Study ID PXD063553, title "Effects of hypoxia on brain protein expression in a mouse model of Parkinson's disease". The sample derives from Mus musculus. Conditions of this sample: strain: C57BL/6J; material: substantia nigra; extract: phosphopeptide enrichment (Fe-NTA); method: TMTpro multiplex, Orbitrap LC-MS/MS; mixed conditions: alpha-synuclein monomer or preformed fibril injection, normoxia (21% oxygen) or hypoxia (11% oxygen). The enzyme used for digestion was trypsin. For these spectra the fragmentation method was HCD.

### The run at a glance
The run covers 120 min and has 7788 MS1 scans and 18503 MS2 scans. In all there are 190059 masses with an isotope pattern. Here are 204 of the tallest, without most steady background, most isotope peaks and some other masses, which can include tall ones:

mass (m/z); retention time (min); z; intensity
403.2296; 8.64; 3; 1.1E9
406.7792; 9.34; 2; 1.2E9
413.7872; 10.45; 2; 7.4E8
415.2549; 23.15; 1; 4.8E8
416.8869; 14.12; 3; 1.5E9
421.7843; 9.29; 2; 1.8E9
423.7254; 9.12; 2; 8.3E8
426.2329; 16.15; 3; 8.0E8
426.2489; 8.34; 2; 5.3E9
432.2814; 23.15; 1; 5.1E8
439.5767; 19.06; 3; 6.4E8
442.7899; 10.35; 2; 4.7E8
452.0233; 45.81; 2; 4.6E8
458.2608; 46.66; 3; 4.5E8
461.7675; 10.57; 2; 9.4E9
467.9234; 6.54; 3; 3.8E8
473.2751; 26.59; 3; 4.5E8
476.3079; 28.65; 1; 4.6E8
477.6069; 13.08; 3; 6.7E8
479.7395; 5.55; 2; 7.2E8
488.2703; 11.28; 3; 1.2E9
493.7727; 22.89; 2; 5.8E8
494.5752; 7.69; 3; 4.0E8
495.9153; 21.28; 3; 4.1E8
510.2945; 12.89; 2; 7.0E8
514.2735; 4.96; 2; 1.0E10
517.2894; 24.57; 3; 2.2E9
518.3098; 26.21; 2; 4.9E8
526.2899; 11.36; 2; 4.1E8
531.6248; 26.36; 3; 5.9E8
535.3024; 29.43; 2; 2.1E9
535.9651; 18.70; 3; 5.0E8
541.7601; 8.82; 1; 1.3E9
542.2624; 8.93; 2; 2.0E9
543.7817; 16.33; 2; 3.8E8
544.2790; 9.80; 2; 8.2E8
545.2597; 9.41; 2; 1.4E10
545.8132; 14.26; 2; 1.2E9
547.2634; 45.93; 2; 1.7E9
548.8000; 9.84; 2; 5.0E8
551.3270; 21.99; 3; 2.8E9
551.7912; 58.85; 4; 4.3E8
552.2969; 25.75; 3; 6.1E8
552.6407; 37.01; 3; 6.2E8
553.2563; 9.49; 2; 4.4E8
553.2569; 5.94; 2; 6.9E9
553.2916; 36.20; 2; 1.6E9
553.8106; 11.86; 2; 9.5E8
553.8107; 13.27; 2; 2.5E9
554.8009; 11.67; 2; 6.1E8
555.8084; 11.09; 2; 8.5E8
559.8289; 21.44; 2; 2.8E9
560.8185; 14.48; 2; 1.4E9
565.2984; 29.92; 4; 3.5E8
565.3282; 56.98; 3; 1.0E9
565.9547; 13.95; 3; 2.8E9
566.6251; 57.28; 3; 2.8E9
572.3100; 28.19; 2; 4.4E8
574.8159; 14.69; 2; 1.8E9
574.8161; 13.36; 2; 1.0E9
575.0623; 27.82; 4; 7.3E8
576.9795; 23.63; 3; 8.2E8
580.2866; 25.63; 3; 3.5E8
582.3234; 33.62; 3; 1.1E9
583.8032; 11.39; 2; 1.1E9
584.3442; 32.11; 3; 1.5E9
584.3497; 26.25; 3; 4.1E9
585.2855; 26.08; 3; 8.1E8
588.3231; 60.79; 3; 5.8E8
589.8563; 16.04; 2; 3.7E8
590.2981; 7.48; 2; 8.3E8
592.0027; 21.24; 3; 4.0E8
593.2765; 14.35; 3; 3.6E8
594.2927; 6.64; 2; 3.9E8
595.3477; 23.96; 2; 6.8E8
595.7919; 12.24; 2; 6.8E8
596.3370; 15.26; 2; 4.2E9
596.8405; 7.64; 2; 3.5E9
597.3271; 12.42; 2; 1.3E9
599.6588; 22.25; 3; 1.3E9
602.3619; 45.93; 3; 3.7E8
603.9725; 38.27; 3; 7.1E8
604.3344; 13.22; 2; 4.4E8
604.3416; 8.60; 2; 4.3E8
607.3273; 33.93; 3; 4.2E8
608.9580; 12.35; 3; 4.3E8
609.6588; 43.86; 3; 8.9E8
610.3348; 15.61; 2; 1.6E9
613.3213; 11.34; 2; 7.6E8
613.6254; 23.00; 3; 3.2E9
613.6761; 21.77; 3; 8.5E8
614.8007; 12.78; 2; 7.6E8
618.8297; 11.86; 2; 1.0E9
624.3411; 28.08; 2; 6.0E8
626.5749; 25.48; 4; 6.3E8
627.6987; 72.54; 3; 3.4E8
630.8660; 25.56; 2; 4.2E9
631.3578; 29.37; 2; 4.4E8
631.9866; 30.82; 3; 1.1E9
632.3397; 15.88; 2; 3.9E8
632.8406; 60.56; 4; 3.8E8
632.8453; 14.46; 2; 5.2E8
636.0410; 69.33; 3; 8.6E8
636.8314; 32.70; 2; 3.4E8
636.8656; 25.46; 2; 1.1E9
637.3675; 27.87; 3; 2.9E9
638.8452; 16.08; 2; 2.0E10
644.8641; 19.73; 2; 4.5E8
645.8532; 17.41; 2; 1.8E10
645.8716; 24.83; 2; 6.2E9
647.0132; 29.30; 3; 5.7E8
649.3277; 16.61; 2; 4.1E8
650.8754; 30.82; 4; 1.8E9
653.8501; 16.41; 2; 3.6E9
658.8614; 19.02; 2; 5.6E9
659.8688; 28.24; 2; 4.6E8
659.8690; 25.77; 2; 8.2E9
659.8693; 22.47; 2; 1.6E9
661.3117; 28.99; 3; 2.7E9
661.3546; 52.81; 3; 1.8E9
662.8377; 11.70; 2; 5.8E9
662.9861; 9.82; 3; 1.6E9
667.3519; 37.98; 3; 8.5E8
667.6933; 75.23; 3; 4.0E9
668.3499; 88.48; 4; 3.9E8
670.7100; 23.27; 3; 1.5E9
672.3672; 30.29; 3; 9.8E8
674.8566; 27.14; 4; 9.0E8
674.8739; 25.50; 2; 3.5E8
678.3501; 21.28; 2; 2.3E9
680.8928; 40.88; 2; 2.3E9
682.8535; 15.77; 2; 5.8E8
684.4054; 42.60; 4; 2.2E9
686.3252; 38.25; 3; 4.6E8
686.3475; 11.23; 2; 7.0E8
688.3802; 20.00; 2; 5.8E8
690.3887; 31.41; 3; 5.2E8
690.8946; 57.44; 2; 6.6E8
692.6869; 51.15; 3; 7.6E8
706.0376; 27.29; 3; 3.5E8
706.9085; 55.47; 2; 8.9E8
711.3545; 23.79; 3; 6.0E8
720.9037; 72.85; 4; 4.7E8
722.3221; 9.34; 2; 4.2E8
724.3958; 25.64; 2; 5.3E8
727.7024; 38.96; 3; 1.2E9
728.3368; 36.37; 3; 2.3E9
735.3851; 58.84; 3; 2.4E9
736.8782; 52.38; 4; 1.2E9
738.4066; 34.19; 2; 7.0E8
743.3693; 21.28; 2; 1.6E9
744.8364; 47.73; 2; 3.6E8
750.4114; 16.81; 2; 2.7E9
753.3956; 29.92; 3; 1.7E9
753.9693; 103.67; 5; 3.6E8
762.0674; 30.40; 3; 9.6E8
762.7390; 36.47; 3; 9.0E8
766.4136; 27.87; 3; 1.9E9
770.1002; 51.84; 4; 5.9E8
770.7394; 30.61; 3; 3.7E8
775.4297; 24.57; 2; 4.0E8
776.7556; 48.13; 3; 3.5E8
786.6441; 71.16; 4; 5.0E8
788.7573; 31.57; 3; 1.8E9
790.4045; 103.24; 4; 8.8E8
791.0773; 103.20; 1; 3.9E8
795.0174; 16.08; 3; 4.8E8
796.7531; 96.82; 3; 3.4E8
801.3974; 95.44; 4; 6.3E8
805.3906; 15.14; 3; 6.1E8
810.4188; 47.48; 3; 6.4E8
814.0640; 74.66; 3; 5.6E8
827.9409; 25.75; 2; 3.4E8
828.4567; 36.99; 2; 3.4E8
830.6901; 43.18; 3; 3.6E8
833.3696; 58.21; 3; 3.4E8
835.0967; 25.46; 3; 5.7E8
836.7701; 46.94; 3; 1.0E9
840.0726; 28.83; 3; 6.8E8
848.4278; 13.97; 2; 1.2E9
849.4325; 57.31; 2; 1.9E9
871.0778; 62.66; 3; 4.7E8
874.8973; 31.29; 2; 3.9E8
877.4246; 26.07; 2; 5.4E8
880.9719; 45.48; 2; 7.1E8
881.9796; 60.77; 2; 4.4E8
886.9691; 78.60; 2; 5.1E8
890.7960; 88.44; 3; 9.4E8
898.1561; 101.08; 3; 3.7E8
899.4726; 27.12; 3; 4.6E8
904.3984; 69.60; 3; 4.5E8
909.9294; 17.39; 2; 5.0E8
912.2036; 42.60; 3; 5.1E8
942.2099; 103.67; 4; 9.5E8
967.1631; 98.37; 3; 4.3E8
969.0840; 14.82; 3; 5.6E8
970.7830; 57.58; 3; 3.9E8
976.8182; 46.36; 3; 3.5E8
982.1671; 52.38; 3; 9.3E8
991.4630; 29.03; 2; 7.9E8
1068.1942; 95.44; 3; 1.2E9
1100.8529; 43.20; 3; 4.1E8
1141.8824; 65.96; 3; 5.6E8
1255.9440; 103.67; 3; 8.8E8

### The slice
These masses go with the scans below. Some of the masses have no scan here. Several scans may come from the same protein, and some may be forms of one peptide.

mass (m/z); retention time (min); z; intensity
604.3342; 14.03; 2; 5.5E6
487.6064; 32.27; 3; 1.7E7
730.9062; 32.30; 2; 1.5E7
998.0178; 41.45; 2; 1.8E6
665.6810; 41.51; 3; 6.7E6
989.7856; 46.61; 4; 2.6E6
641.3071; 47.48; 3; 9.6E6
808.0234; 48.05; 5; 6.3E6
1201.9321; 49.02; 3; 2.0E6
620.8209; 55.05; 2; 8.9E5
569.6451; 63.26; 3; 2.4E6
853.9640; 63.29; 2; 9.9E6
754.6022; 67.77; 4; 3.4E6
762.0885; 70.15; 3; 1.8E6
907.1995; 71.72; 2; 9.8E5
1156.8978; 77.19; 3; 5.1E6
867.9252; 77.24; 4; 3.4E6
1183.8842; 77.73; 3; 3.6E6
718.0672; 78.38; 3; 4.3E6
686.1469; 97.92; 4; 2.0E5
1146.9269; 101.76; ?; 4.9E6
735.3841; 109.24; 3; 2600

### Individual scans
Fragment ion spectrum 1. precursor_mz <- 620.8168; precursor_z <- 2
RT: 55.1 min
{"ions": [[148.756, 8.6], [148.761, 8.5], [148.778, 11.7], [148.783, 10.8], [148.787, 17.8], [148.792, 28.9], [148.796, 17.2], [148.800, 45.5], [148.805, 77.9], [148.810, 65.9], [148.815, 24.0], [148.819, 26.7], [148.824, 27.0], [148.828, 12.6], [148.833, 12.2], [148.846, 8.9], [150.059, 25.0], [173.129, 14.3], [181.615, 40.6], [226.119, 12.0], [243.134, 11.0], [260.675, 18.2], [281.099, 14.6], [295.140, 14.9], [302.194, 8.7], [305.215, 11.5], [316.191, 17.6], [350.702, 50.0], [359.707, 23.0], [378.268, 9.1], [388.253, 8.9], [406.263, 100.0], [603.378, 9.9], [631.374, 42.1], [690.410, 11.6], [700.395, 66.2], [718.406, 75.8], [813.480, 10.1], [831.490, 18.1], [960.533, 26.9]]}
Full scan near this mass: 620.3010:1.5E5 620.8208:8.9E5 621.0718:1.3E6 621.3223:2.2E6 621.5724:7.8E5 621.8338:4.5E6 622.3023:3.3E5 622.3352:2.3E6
Annotation: no assignments
Possible peptides: no reliable match

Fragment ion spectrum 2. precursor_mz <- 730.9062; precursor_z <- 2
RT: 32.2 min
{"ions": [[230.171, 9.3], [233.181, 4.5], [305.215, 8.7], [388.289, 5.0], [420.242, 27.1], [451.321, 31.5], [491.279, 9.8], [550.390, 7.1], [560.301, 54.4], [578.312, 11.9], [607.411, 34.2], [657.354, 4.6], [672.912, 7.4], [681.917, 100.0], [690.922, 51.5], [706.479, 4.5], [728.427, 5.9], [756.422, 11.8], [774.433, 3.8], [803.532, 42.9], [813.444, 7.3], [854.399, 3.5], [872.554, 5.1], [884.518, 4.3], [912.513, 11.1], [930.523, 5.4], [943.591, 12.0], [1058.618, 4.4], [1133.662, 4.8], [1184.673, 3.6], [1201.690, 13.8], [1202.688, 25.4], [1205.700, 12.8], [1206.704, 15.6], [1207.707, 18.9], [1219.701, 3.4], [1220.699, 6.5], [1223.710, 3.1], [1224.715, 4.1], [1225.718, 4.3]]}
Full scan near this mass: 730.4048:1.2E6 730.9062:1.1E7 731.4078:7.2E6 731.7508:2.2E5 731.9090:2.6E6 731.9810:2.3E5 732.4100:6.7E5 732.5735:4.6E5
Annotation:
- 451.321: y_1
- 550.390: y_2
- 607.411: y_3
- 706.479: y_4
- 803.532: y_5
- 420.242: b_1
- 491.279: b_2
- 854.399: b_5
- 872.554: y_6-98
- 943.591: y_7-98
- 560.301: b_3-98
- 657.354: b_4-98
- 756.422: b_5-98
- 813.444: b_6-98
- 912.513: b_7-98
- 681.917: prec-98^2
- 305.215: tag ion
Possible peptides:
* [TMTpro]-DAS[Phospho]PVGVK[TMTpro] [high]

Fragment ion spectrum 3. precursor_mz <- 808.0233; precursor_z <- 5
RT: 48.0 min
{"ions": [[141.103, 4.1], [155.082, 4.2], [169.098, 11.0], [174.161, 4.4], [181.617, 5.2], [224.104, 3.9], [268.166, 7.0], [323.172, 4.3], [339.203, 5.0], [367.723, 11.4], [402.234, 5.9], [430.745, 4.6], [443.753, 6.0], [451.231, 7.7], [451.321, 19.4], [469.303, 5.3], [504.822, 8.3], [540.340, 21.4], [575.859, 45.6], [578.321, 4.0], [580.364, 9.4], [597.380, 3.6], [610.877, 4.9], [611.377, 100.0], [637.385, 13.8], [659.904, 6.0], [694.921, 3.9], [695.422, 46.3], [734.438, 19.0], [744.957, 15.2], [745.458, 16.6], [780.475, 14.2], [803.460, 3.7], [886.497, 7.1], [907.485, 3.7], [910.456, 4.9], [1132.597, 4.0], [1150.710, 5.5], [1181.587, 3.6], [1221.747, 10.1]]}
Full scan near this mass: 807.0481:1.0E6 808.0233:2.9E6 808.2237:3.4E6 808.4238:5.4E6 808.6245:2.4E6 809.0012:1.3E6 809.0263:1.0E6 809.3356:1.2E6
Annotation:
- 451.321: y_1
- 580.364: y_2
- 637.385: y_3
- 734.438: y_4
- 367.723: y_4^2
- 469.303: b_3^2
- 504.822: b_4^2
- 540.340: b_5^2
- 1150.710: b_6
- 575.859: b_6^2
- 1221.747: b_7
- 611.377: b_7^2
- 659.904: b_8^2
- 695.422: b_9^2
- 744.957: b_10^2
- 780.475: b_11^2
- 803.460: y_5-98
- 402.234: y_5-98^2
- 141.103: AP-28 internal
- 155.082: PG internal
- 169.098: AP internal
- 268.166: PAV internal
- 323.172: APGP internal
- 339.203: APAV internal
- 451.231: PGPAQ internal
- 745.458: b_10^2 M+1
Possible peptides:
* [TMTpro]-K[TMTpro]AEAAAAPAVAPGPAQPGHVS[Phospho]PTPATTS[Phospho]PGEK[TMTpro] [low]
* [TMTpro]-K[TMTpro]AEAAAAPAVAPGPAQPGHVSPT[Phospho]PATTS[Phospho]PGEK[TMTpro] [very low]
* [TMTpro]-K[TMTpro]AEAAAAPAVAPGPAQPGHVSPTPATT[Phospho]S[Phospho]PGEK[TMTpro] [very low]
* [TMTpro]-K[TMTpro]AEAAAAPAVAPGPAQPGHVSPTPAT[Phospho]TS[Phospho]PGEK[TMTpro] [very low]

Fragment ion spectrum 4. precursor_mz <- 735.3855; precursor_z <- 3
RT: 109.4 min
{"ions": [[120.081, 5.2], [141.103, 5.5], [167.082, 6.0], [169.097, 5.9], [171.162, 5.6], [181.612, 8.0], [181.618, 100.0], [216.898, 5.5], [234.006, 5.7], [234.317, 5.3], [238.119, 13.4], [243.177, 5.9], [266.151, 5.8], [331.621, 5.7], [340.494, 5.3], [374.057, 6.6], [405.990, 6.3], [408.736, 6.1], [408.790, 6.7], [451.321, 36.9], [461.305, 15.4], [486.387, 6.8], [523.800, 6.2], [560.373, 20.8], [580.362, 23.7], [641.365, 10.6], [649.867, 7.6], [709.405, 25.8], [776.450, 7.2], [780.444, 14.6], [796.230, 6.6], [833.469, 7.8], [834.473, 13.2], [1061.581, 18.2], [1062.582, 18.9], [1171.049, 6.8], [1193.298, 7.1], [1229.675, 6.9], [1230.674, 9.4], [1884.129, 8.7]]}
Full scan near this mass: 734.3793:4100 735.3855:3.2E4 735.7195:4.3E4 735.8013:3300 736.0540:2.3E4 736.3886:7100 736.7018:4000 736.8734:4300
Annotation: no assignments
Possible peptides: no confident match

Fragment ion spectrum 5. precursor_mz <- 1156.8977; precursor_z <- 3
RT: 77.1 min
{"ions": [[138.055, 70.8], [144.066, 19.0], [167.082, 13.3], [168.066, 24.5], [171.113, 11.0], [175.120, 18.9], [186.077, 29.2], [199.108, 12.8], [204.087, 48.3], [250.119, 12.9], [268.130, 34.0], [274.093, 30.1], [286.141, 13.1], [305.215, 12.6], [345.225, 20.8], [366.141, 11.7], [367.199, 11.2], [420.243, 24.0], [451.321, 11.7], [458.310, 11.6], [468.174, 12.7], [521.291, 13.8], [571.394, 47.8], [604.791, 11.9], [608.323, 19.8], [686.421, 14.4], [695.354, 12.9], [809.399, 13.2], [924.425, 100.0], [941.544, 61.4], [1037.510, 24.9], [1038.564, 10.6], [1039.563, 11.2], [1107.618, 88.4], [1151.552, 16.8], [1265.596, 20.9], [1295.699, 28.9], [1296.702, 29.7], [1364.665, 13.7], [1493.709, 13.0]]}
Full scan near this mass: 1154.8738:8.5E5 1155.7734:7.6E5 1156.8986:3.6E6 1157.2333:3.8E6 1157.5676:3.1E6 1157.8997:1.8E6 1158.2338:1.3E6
Annotation:
- 175.120: y_1
- 345.225: y_3
- 458.310: y_4
- 571.394: y_5
- 686.421: y_6
- 941.544: y_9
- 420.243: b_1
- 521.291: b_2
- 608.323: b_3
- 695.354: b_4
- 809.399: b_5
- 924.425: b_6
- 1037.510: b_7
- 1151.552: b_8
- 1265.596: b_10
- 1364.665: b_11
- 1493.709: b_12
- 1107.618: y_11-98
- 1295.699: y_13-98
- 171.113: LG internal
- 199.108: PT internal
- 268.130: GVE-18 internal
- 286.141: GVE internal
- 305.215: tag ion
- 1296.702: y_13-98 M+1
Possible peptides:
* [TMTpro]-DTSSNDINGGVEPTPSTVSTPS[Phospho]PSADLLGLR [high]

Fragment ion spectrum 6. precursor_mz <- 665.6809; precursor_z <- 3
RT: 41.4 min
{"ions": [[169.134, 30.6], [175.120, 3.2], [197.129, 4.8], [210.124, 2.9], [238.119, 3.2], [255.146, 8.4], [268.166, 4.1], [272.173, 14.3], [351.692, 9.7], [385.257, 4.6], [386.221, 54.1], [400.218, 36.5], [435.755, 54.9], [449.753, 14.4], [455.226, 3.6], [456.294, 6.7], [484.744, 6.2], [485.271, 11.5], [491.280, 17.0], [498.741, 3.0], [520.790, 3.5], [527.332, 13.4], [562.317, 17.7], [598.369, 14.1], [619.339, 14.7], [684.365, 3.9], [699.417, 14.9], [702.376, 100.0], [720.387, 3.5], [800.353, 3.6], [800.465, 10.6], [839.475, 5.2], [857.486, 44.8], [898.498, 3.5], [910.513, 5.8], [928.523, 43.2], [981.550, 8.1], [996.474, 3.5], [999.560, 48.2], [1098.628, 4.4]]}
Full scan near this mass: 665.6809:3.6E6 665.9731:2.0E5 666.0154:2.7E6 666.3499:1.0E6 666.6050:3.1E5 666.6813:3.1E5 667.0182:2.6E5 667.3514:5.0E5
Annotation:
- 175.120: y_1
- 272.173: y_2
- 385.257: y_3
- 456.294: y_4
- 527.332: y_5
- 598.369: y_6
- 699.417: y_7
- 800.465: y_8
- 857.486: y_9
- 928.523: y_10
- 999.560: y_11
- 1098.628: y_12
- 491.280: b_2
- 562.317: b_3
- 619.339: b_4
- 800.353: b_5
- 996.474: b_7
- 255.146: y_2-17
- 839.475: y_9-18
- 910.513: y_10-18
- 981.550: y_11-18
- 702.376: b_5-98
- 898.498: b_7-98
- 169.134: PV-28 internal
- 197.129: PV internal
- 268.166: PVA internal
Possible peptides:
* [TMTpro]-GEAGT[Phospho]PVAAGTTAAAIPR [high]

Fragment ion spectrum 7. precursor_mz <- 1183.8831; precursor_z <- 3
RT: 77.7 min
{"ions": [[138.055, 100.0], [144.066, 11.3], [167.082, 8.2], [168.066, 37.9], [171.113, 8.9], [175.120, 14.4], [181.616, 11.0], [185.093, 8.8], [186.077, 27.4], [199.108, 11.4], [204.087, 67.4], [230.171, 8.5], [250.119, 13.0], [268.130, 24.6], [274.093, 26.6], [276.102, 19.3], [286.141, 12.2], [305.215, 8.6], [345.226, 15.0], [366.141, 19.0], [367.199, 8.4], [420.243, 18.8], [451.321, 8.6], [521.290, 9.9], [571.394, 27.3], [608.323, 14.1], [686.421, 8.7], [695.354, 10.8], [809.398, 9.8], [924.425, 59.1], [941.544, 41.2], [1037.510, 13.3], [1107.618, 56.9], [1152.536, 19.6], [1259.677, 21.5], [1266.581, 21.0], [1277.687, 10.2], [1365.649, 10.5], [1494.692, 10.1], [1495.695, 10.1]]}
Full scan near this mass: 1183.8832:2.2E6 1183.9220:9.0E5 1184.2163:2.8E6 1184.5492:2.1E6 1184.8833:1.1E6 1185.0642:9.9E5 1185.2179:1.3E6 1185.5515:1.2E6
Relative to scan 5, this peptide measures about 80.96 Da heavier. The peaks in common include that scan's b_5, b_6, b_7, y_1, y_3, y_5, y_6 and y_9.
Annotation:
- 175.120: y_1
- 345.226: y_3
- 571.394: y_5
- 686.421: y_6
- 941.544: y_9
- 420.243: b_1
- 521.290: b_2
- 608.323: b_3
- 695.354: b_4
- 809.398: b_5
- 924.425: b_6
- 1037.510: b_7
- 1152.536: b_8
- 1266.581: b_10
- 1365.649: b_11
- 1494.692: b_12
- 1107.618: y_11-18
- 167.082: PS-18 internal
- 171.113: LG internal
- 185.093: PS internal
- 199.108: PT internal
- 286.141: IN[Deamidated]G internal
- 305.215: tag ion
- 1495.695: b_12 M+1
Possible peptides:
* [TMTpro]-DTSSNDIN[Deamidated]GGVEPTPSTVS[Phospho]T[Phospho]PSPSADLLGLR [fairly high]

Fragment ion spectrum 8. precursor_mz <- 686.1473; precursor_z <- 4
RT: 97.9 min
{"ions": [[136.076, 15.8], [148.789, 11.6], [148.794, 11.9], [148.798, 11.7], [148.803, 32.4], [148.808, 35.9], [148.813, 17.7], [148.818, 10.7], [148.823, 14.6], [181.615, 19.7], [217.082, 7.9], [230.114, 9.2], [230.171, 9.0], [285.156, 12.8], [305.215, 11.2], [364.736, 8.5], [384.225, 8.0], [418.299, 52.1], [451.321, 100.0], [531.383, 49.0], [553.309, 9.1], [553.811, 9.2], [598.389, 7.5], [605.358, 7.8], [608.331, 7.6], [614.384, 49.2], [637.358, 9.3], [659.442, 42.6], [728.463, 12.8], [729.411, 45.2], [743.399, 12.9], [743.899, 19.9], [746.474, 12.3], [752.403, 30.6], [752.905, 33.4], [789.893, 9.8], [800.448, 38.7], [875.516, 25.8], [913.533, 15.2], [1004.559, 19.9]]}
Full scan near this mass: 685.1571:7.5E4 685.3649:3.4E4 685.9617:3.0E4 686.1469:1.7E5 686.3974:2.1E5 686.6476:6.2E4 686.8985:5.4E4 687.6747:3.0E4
Annotation:
- 451.321: y_1
- 614.384: y_2
- 729.411: y_3
- 800.448: y_4
- 913.533: y_5
- 418.299: b_1
- 531.383: b_2
- 659.442: b_3
- 746.474: b_4
- 875.516: b_5
- 1004.559: b_6
- 728.463: b_4-18
- 217.082: SE internal
- 230.114: TQ internal
- 285.156: NGI internal
- 384.225: VNGI internal
- 136.076: imm. Y
- 305.215: tag ion
Possible peptides:
* [TMTpro]-LIQSEETQVNGIVILADYK[TMTpro] [high]

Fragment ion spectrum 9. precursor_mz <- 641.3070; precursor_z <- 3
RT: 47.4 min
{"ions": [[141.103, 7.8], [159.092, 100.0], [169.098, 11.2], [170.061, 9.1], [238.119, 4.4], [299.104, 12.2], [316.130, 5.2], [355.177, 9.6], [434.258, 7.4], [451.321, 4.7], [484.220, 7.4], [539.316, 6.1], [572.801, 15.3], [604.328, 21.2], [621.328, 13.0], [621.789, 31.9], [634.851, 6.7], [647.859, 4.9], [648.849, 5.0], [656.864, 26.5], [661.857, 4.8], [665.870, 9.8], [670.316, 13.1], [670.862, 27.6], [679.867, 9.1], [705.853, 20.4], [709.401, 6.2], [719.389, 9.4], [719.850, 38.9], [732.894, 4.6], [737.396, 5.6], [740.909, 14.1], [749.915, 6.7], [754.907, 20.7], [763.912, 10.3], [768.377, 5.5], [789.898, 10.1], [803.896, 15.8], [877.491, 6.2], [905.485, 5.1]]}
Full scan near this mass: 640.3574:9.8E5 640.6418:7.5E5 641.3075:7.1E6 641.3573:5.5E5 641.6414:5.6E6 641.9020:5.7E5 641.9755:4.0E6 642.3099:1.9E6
Annotation: no assignments
Possible peptides: unidentified

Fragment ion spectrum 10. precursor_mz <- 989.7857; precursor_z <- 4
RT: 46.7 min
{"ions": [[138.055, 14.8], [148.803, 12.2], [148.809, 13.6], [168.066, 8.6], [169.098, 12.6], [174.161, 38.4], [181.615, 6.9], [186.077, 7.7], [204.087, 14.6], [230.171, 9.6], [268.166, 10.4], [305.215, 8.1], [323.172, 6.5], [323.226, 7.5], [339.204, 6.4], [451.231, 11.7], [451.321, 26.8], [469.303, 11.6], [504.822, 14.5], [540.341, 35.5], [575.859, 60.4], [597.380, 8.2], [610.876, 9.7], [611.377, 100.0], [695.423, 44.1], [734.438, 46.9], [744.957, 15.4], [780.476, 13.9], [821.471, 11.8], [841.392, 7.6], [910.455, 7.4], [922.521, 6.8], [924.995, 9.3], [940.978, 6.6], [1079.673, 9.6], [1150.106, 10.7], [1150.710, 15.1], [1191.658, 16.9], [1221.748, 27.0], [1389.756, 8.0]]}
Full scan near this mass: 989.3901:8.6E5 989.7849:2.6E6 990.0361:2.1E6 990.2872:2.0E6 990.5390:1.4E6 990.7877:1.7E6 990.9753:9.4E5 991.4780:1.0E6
Annotation:
- 451.321: y_1
- 734.438: y_4
- 821.471: y_5
- 922.521: y_6
- 1191.658: y_9
- 1389.756: y_11
- 469.303: b_3^2
- 504.822: b_4^2
- 1079.673: b_5
- 540.341: b_5^2
- 1150.710: b_6
- 575.859: b_6^2
- 1221.748: b_7
- 611.377: b_7^2
- 695.423: b_9^2
- 744.957: b_10^2
- 780.476: b_11^2
- 924.995: y_16-98^2
- 1150.106: y_21-98^2
- 169.098: AP internal
- 268.166: PAV internal
- 323.172: APGP internal
- 339.204: APAV internal
- 451.231: PGPAQ internal
- 305.215: tag ion
Possible peptides:
* [TMTpro]-K[TMTpro]AEAAAAPAVAPGPAQPGHVS[Phospho]PTPATTSPGEK[TMTpro] [fairly high]

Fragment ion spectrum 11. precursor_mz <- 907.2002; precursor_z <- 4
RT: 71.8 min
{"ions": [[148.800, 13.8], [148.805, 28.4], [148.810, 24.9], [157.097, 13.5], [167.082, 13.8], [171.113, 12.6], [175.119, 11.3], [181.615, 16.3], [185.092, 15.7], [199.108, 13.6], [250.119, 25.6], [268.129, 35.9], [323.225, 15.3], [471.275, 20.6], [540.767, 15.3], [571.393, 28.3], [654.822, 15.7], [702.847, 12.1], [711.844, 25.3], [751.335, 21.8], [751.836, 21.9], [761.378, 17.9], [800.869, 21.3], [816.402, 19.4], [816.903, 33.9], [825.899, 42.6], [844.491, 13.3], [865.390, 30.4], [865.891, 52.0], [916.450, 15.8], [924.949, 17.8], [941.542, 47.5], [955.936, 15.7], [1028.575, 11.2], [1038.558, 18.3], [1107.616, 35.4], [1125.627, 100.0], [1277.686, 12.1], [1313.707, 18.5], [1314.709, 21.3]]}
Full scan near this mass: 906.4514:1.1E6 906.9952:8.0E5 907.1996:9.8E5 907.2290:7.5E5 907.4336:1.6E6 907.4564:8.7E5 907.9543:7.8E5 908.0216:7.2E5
Annotation:
- 175.119: y_1
- 571.393: y_5
- 844.491: y_8
- 941.542: y_9
- 471.275: y_9^2
- 1028.575: y_10
- 1125.627: y_11
- 1313.707: y_13
- 751.335: b_11^2
- 800.869: b_12^2
- 865.390: b_13^2
- 1107.616: y_11-18
- 816.402: b_13-98^2
- 955.936: b_15-17^2
- 157.097: GV internal
- 167.082: PS-18 internal
- 171.113: LG internal
- 185.092: PS internal
- 199.108: PT internal
- 751.836: b_11^2 M+1
- 816.903: b_13-98^2 M+1
- 865.891: b_13^2 M+1
- 1314.709: y_13 M+1
Possible peptides:
* [TMTpro]-RDTSS[Phospho]NDINGGVEPTPSTVSTPSPSADLLGLR selected as M+1 [low]
* [TMTpro]-RDTS[Phospho]SNDINGGVEPTPSTVSTPSPSADLLGLR selected as M+1 [very low]
* [TMTpro]-RDT[Phospho]SSNDINGGVEPTPSTVSTPSPSADLLGLR selected as M+1 [very low]

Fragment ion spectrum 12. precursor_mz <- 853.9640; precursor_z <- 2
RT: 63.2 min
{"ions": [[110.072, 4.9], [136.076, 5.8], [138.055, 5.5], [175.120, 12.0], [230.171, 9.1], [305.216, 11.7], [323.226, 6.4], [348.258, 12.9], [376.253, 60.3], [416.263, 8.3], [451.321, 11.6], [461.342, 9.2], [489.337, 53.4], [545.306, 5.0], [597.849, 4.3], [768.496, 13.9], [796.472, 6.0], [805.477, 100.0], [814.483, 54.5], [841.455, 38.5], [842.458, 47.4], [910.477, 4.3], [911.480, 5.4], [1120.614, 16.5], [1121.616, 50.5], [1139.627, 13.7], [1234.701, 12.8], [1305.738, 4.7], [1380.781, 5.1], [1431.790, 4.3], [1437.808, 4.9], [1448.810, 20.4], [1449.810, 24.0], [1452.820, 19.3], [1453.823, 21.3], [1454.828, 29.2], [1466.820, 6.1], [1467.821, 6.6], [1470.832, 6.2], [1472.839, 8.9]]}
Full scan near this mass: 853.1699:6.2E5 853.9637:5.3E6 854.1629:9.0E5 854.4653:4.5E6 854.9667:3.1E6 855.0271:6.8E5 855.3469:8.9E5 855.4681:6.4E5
Annotation:
- 175.120: y_1
- 416.263: y_3
- 545.306: y_4
- 841.455: y_7
- 376.253: b_1
- 489.337: b_2
- 910.477: y_8-98
- 1120.614: y_10-98
- 768.496: b_5-98
- 348.258: a_1
- 461.342: a_2
- 305.216: tag ion
Possible peptides:
* [TMTpro]-ALPLS[Phospho]PAQELQR [high]

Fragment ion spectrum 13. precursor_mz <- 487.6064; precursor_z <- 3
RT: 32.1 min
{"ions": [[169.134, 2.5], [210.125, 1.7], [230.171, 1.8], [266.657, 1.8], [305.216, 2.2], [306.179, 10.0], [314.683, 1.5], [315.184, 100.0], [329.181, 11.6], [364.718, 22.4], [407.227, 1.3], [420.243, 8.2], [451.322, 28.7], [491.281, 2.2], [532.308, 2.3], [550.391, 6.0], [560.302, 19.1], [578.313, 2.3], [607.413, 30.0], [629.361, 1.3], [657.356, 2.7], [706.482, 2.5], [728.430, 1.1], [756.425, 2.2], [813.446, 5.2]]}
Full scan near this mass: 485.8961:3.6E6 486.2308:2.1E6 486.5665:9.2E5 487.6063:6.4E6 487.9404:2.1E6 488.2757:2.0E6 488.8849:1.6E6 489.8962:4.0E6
The same neutral mass as scan 2, at another charge and at about the same time. Shared peaks include scan 2's b_1, b_2, y_1, y_2, y_3 and y_4.
Annotation:
- 451.322: y_1
- 550.391: y_2
- 607.413: y_3
- 706.482: y_4
- 420.243: b_1
- 491.281: b_2
- 560.302: b_3-98
- 657.356: b_4-98
- 756.425: b_5-98
- 813.446: b_6-98
- 305.216: tag ion
Possible peptides:
* [TMTpro]-DAS[Phospho]PVGVK[TMTpro] [high]

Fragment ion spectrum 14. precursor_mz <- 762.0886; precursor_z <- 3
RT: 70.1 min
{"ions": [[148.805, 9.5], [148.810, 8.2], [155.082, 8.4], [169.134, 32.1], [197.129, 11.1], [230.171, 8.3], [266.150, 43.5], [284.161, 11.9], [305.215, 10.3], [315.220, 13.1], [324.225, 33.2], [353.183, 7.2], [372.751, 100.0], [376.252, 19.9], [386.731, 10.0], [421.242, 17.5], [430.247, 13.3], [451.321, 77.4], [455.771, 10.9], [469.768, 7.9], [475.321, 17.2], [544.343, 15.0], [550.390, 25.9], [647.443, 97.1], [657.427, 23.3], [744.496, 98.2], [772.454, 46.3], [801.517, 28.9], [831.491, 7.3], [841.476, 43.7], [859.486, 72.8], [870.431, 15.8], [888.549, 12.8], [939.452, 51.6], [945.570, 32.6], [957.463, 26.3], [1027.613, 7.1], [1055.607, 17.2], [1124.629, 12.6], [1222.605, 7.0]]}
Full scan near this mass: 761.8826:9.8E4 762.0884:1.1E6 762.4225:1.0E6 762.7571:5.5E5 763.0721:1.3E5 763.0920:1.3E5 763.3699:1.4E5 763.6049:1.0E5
Annotation:
- 451.321: y_1
- 550.390: y_2
- 647.443: y_3
- 324.225: y_3^2
- 744.496: y_4
- 372.751: y_4^2
- 801.517: y_5
- 888.549: y_6
- 945.570: y_7
- 376.252: b_1
- 475.321: b_2
- 870.431: b_5
- 957.463: b_6
- 1027.613: y_8-17
- 544.343: b_3-98
- 657.427: b_4-98
- 772.454: b_5-98
- 859.486: b_6-98
- 939.452: b_6-18
- 1055.607: b_8-98
- 1222.605: b_9-18
- 155.082: GP internal
- 169.134: PV-28 internal
- 197.129: PV internal
- 266.150: SPV-18 internal
- 284.161: SPV internal
- 305.215: tag ion
Possible peptides:
* [TMTpro]-AVS[Phospho]LDSPVSVGSGPPVK[TMTpro] [high]

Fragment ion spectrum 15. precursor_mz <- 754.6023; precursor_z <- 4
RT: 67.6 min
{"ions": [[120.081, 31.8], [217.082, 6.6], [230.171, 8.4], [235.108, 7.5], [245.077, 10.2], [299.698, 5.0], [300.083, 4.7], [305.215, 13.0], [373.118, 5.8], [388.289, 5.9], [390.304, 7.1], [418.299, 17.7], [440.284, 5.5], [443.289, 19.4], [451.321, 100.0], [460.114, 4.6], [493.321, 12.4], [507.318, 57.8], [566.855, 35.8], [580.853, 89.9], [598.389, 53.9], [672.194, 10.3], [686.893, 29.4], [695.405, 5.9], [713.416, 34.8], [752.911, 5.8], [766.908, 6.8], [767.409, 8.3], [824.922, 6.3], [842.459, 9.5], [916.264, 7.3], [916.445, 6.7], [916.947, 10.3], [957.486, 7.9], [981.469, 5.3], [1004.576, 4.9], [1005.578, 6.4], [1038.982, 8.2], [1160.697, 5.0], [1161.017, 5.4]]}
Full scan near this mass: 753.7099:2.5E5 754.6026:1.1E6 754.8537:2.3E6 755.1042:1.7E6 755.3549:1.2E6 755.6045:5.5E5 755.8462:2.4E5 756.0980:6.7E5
Annotation: no assignments
Possible peptides: unidentified

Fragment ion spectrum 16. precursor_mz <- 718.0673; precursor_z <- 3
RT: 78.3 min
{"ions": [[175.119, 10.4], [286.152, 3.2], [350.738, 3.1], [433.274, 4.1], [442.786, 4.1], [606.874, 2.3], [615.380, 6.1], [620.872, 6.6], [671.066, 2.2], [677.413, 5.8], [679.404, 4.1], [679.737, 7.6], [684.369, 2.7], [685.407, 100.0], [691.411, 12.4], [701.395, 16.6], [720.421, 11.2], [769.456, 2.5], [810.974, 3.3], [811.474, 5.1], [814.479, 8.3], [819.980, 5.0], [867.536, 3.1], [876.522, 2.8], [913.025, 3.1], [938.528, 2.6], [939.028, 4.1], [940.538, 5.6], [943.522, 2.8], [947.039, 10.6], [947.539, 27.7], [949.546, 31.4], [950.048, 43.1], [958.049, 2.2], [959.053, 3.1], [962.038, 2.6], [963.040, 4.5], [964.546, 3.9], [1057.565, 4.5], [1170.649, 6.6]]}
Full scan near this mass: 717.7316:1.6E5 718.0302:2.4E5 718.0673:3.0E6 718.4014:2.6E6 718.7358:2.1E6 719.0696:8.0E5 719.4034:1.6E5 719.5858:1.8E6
Annotation:
- 175.119: y_1
- 701.395: y_6
- 814.479: y_7
- 943.522: y_8
- 1057.565: y_9
- 1170.649: y_10
- 720.421: y_12^2
- 433.274: b_1
- 286.152: y_2-17
- 684.369: y_6-17
- 811.474: y_14-98^2
- 615.380: b_3-98
- 442.786: b_5-98^2
- 620.872: b_8-98^2
- 677.413: b_9-98^2
- 769.456: b_11-98^2
- 819.980: b_12-98^2
- 876.522: b_13-98^2
- 685.407: prec-98^3
Possible peptides:
* [TMTpro]-QLS[Phospho]LRLNELPSTLQR [high]

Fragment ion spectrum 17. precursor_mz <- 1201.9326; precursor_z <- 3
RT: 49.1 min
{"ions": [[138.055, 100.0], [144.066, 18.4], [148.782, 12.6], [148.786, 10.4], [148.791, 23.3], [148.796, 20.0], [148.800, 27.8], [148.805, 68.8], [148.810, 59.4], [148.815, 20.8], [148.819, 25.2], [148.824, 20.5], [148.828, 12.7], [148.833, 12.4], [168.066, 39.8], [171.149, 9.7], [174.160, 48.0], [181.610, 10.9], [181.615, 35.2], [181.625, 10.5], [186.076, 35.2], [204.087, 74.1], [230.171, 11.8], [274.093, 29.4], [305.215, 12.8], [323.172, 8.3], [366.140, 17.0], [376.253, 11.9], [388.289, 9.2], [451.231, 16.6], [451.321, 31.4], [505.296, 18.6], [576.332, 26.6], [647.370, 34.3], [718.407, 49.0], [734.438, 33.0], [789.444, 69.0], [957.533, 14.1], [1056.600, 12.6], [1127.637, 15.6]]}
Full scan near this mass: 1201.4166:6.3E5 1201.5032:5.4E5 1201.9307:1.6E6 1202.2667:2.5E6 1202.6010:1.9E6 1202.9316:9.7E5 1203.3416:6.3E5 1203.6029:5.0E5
Annotation:
- 451.321: y_1
- 734.438: y_4
- 376.253: b_1
- 505.296: b_2
- 576.332: b_3
- 647.370: b_4
- 718.407: b_5
- 789.444: b_6
- 957.533: b_8
- 1056.600: b_9
- 1127.637: b_10
- 323.172: APGP internal
- 451.231: PGPAQ internal
- 305.215: tag ion
Possible peptides:
* [TMTpro]-AEAAAAPAVAPGPAQPGHVS[Phospho]PTPATTS[Phospho]PGEK[TMTpro] [low]
* [TMTpro]-AEAAAAPAVAPGPAQPGHVSPT[Phospho]PATTS[Phospho]PGEK[TMTpro] [very low]
* [TMTpro]-AEAAAAPAVAPGPAQPGHVSPTPATT[Phospho]S[Phospho]PGEK[TMTpro] [very low]

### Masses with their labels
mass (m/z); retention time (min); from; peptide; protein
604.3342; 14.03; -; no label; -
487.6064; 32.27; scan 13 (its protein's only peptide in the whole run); [TMTpro]-DAS[Phospho]PVGVK[TMTpro]; Cacng2 (rests on one peptide)
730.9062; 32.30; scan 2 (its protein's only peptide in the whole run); [TMTpro]-DAS[Phospho]PVGVK[TMTpro]; Cacng2 (rests on one peptide)
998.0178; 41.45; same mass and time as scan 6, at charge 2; [TMTpro]-GEAGT[Phospho]PVAAGTTAAAIPR; Numbl
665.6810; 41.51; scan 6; [TMTpro]-GEAGT[Phospho]PVAAGTTAAAIPR; Numbl
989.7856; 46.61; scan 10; [TMTpro]-K[TMTpro]AEAAAAPAVAPGPAQPGHVS[Phospho]PTPATTSPGEK[TMTpro]; Numbl
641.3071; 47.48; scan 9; no label; -
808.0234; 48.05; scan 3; [TMTpro]-K[TMTpro]AEAAAAPAVAPGPAQPGHVS[Phospho]PTPATTS[Phospho]PGEK[TMTpro] (site uncertain); Numbl
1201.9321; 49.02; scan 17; [TMTpro]-AEAAAAPAVAPGPAQPGHVS[Phospho]PTPATTS[Phospho]PGEK[TMTpro] (uncertain); Numbl, if the peptide is right
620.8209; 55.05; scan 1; no label; -
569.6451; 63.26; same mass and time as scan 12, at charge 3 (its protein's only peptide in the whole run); [TMTpro]-ALPLS[Phospho]PAQELQR; Rin1 (rests on one peptide)
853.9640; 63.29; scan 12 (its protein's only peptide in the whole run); [TMTpro]-ALPLS[Phospho]PAQELQR; Rin1 (rests on one peptide)
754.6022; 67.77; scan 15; no label; -
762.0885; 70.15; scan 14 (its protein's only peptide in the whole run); [TMTpro]-AVS[Phospho]LDSPVSVGSGPPVK[TMTpro]; Ncoa3 (rests on one peptide)
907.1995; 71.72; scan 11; [TMTpro]-RDTSS[Phospho]NDINGGVEPTPSTVSTPSPSADLLGLR selected as M+1 (site uncertain); Ap2a1
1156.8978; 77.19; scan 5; [TMTpro]-DTSSNDINGGVEPTPSTVSTPS[Phospho]PSADLLGLR; Ap2a1
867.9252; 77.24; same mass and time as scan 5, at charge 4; [TMTpro]-DTSSNDINGGVEPTPSTVSTPS[Phospho]PSADLLGLR; Ap2a1
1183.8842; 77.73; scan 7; [TMTpro]-DTSSNDIN[Deamidated]GGVEPTPSTVS[Phospho]T[Phospho]PSPSADLLGLR; Ap2a1
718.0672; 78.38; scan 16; [TMTpro]-QLS[Phospho]LRLNELPSTLQR; Numbl
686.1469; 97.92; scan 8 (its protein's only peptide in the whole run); [TMTpro]-LIQSEETQVNGIVILADYK[TMTpro]; Ttpal (rests on one peptide)
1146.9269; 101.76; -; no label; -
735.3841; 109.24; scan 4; no label; -

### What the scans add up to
- Scans 3, 6, 10 and 16: 3 peptides of Numb-like protein (Numbl, O08919). These scans cover residues 243-292 and 322-336 of its 604 residues. Scan 17 may belong here too.
- Scans 5, 7 and 11: 2 peptides of AP-2 complex subunit alpha-1 (Ap2a1, P17426). These scans cover residues 633-664 of its 977 residues.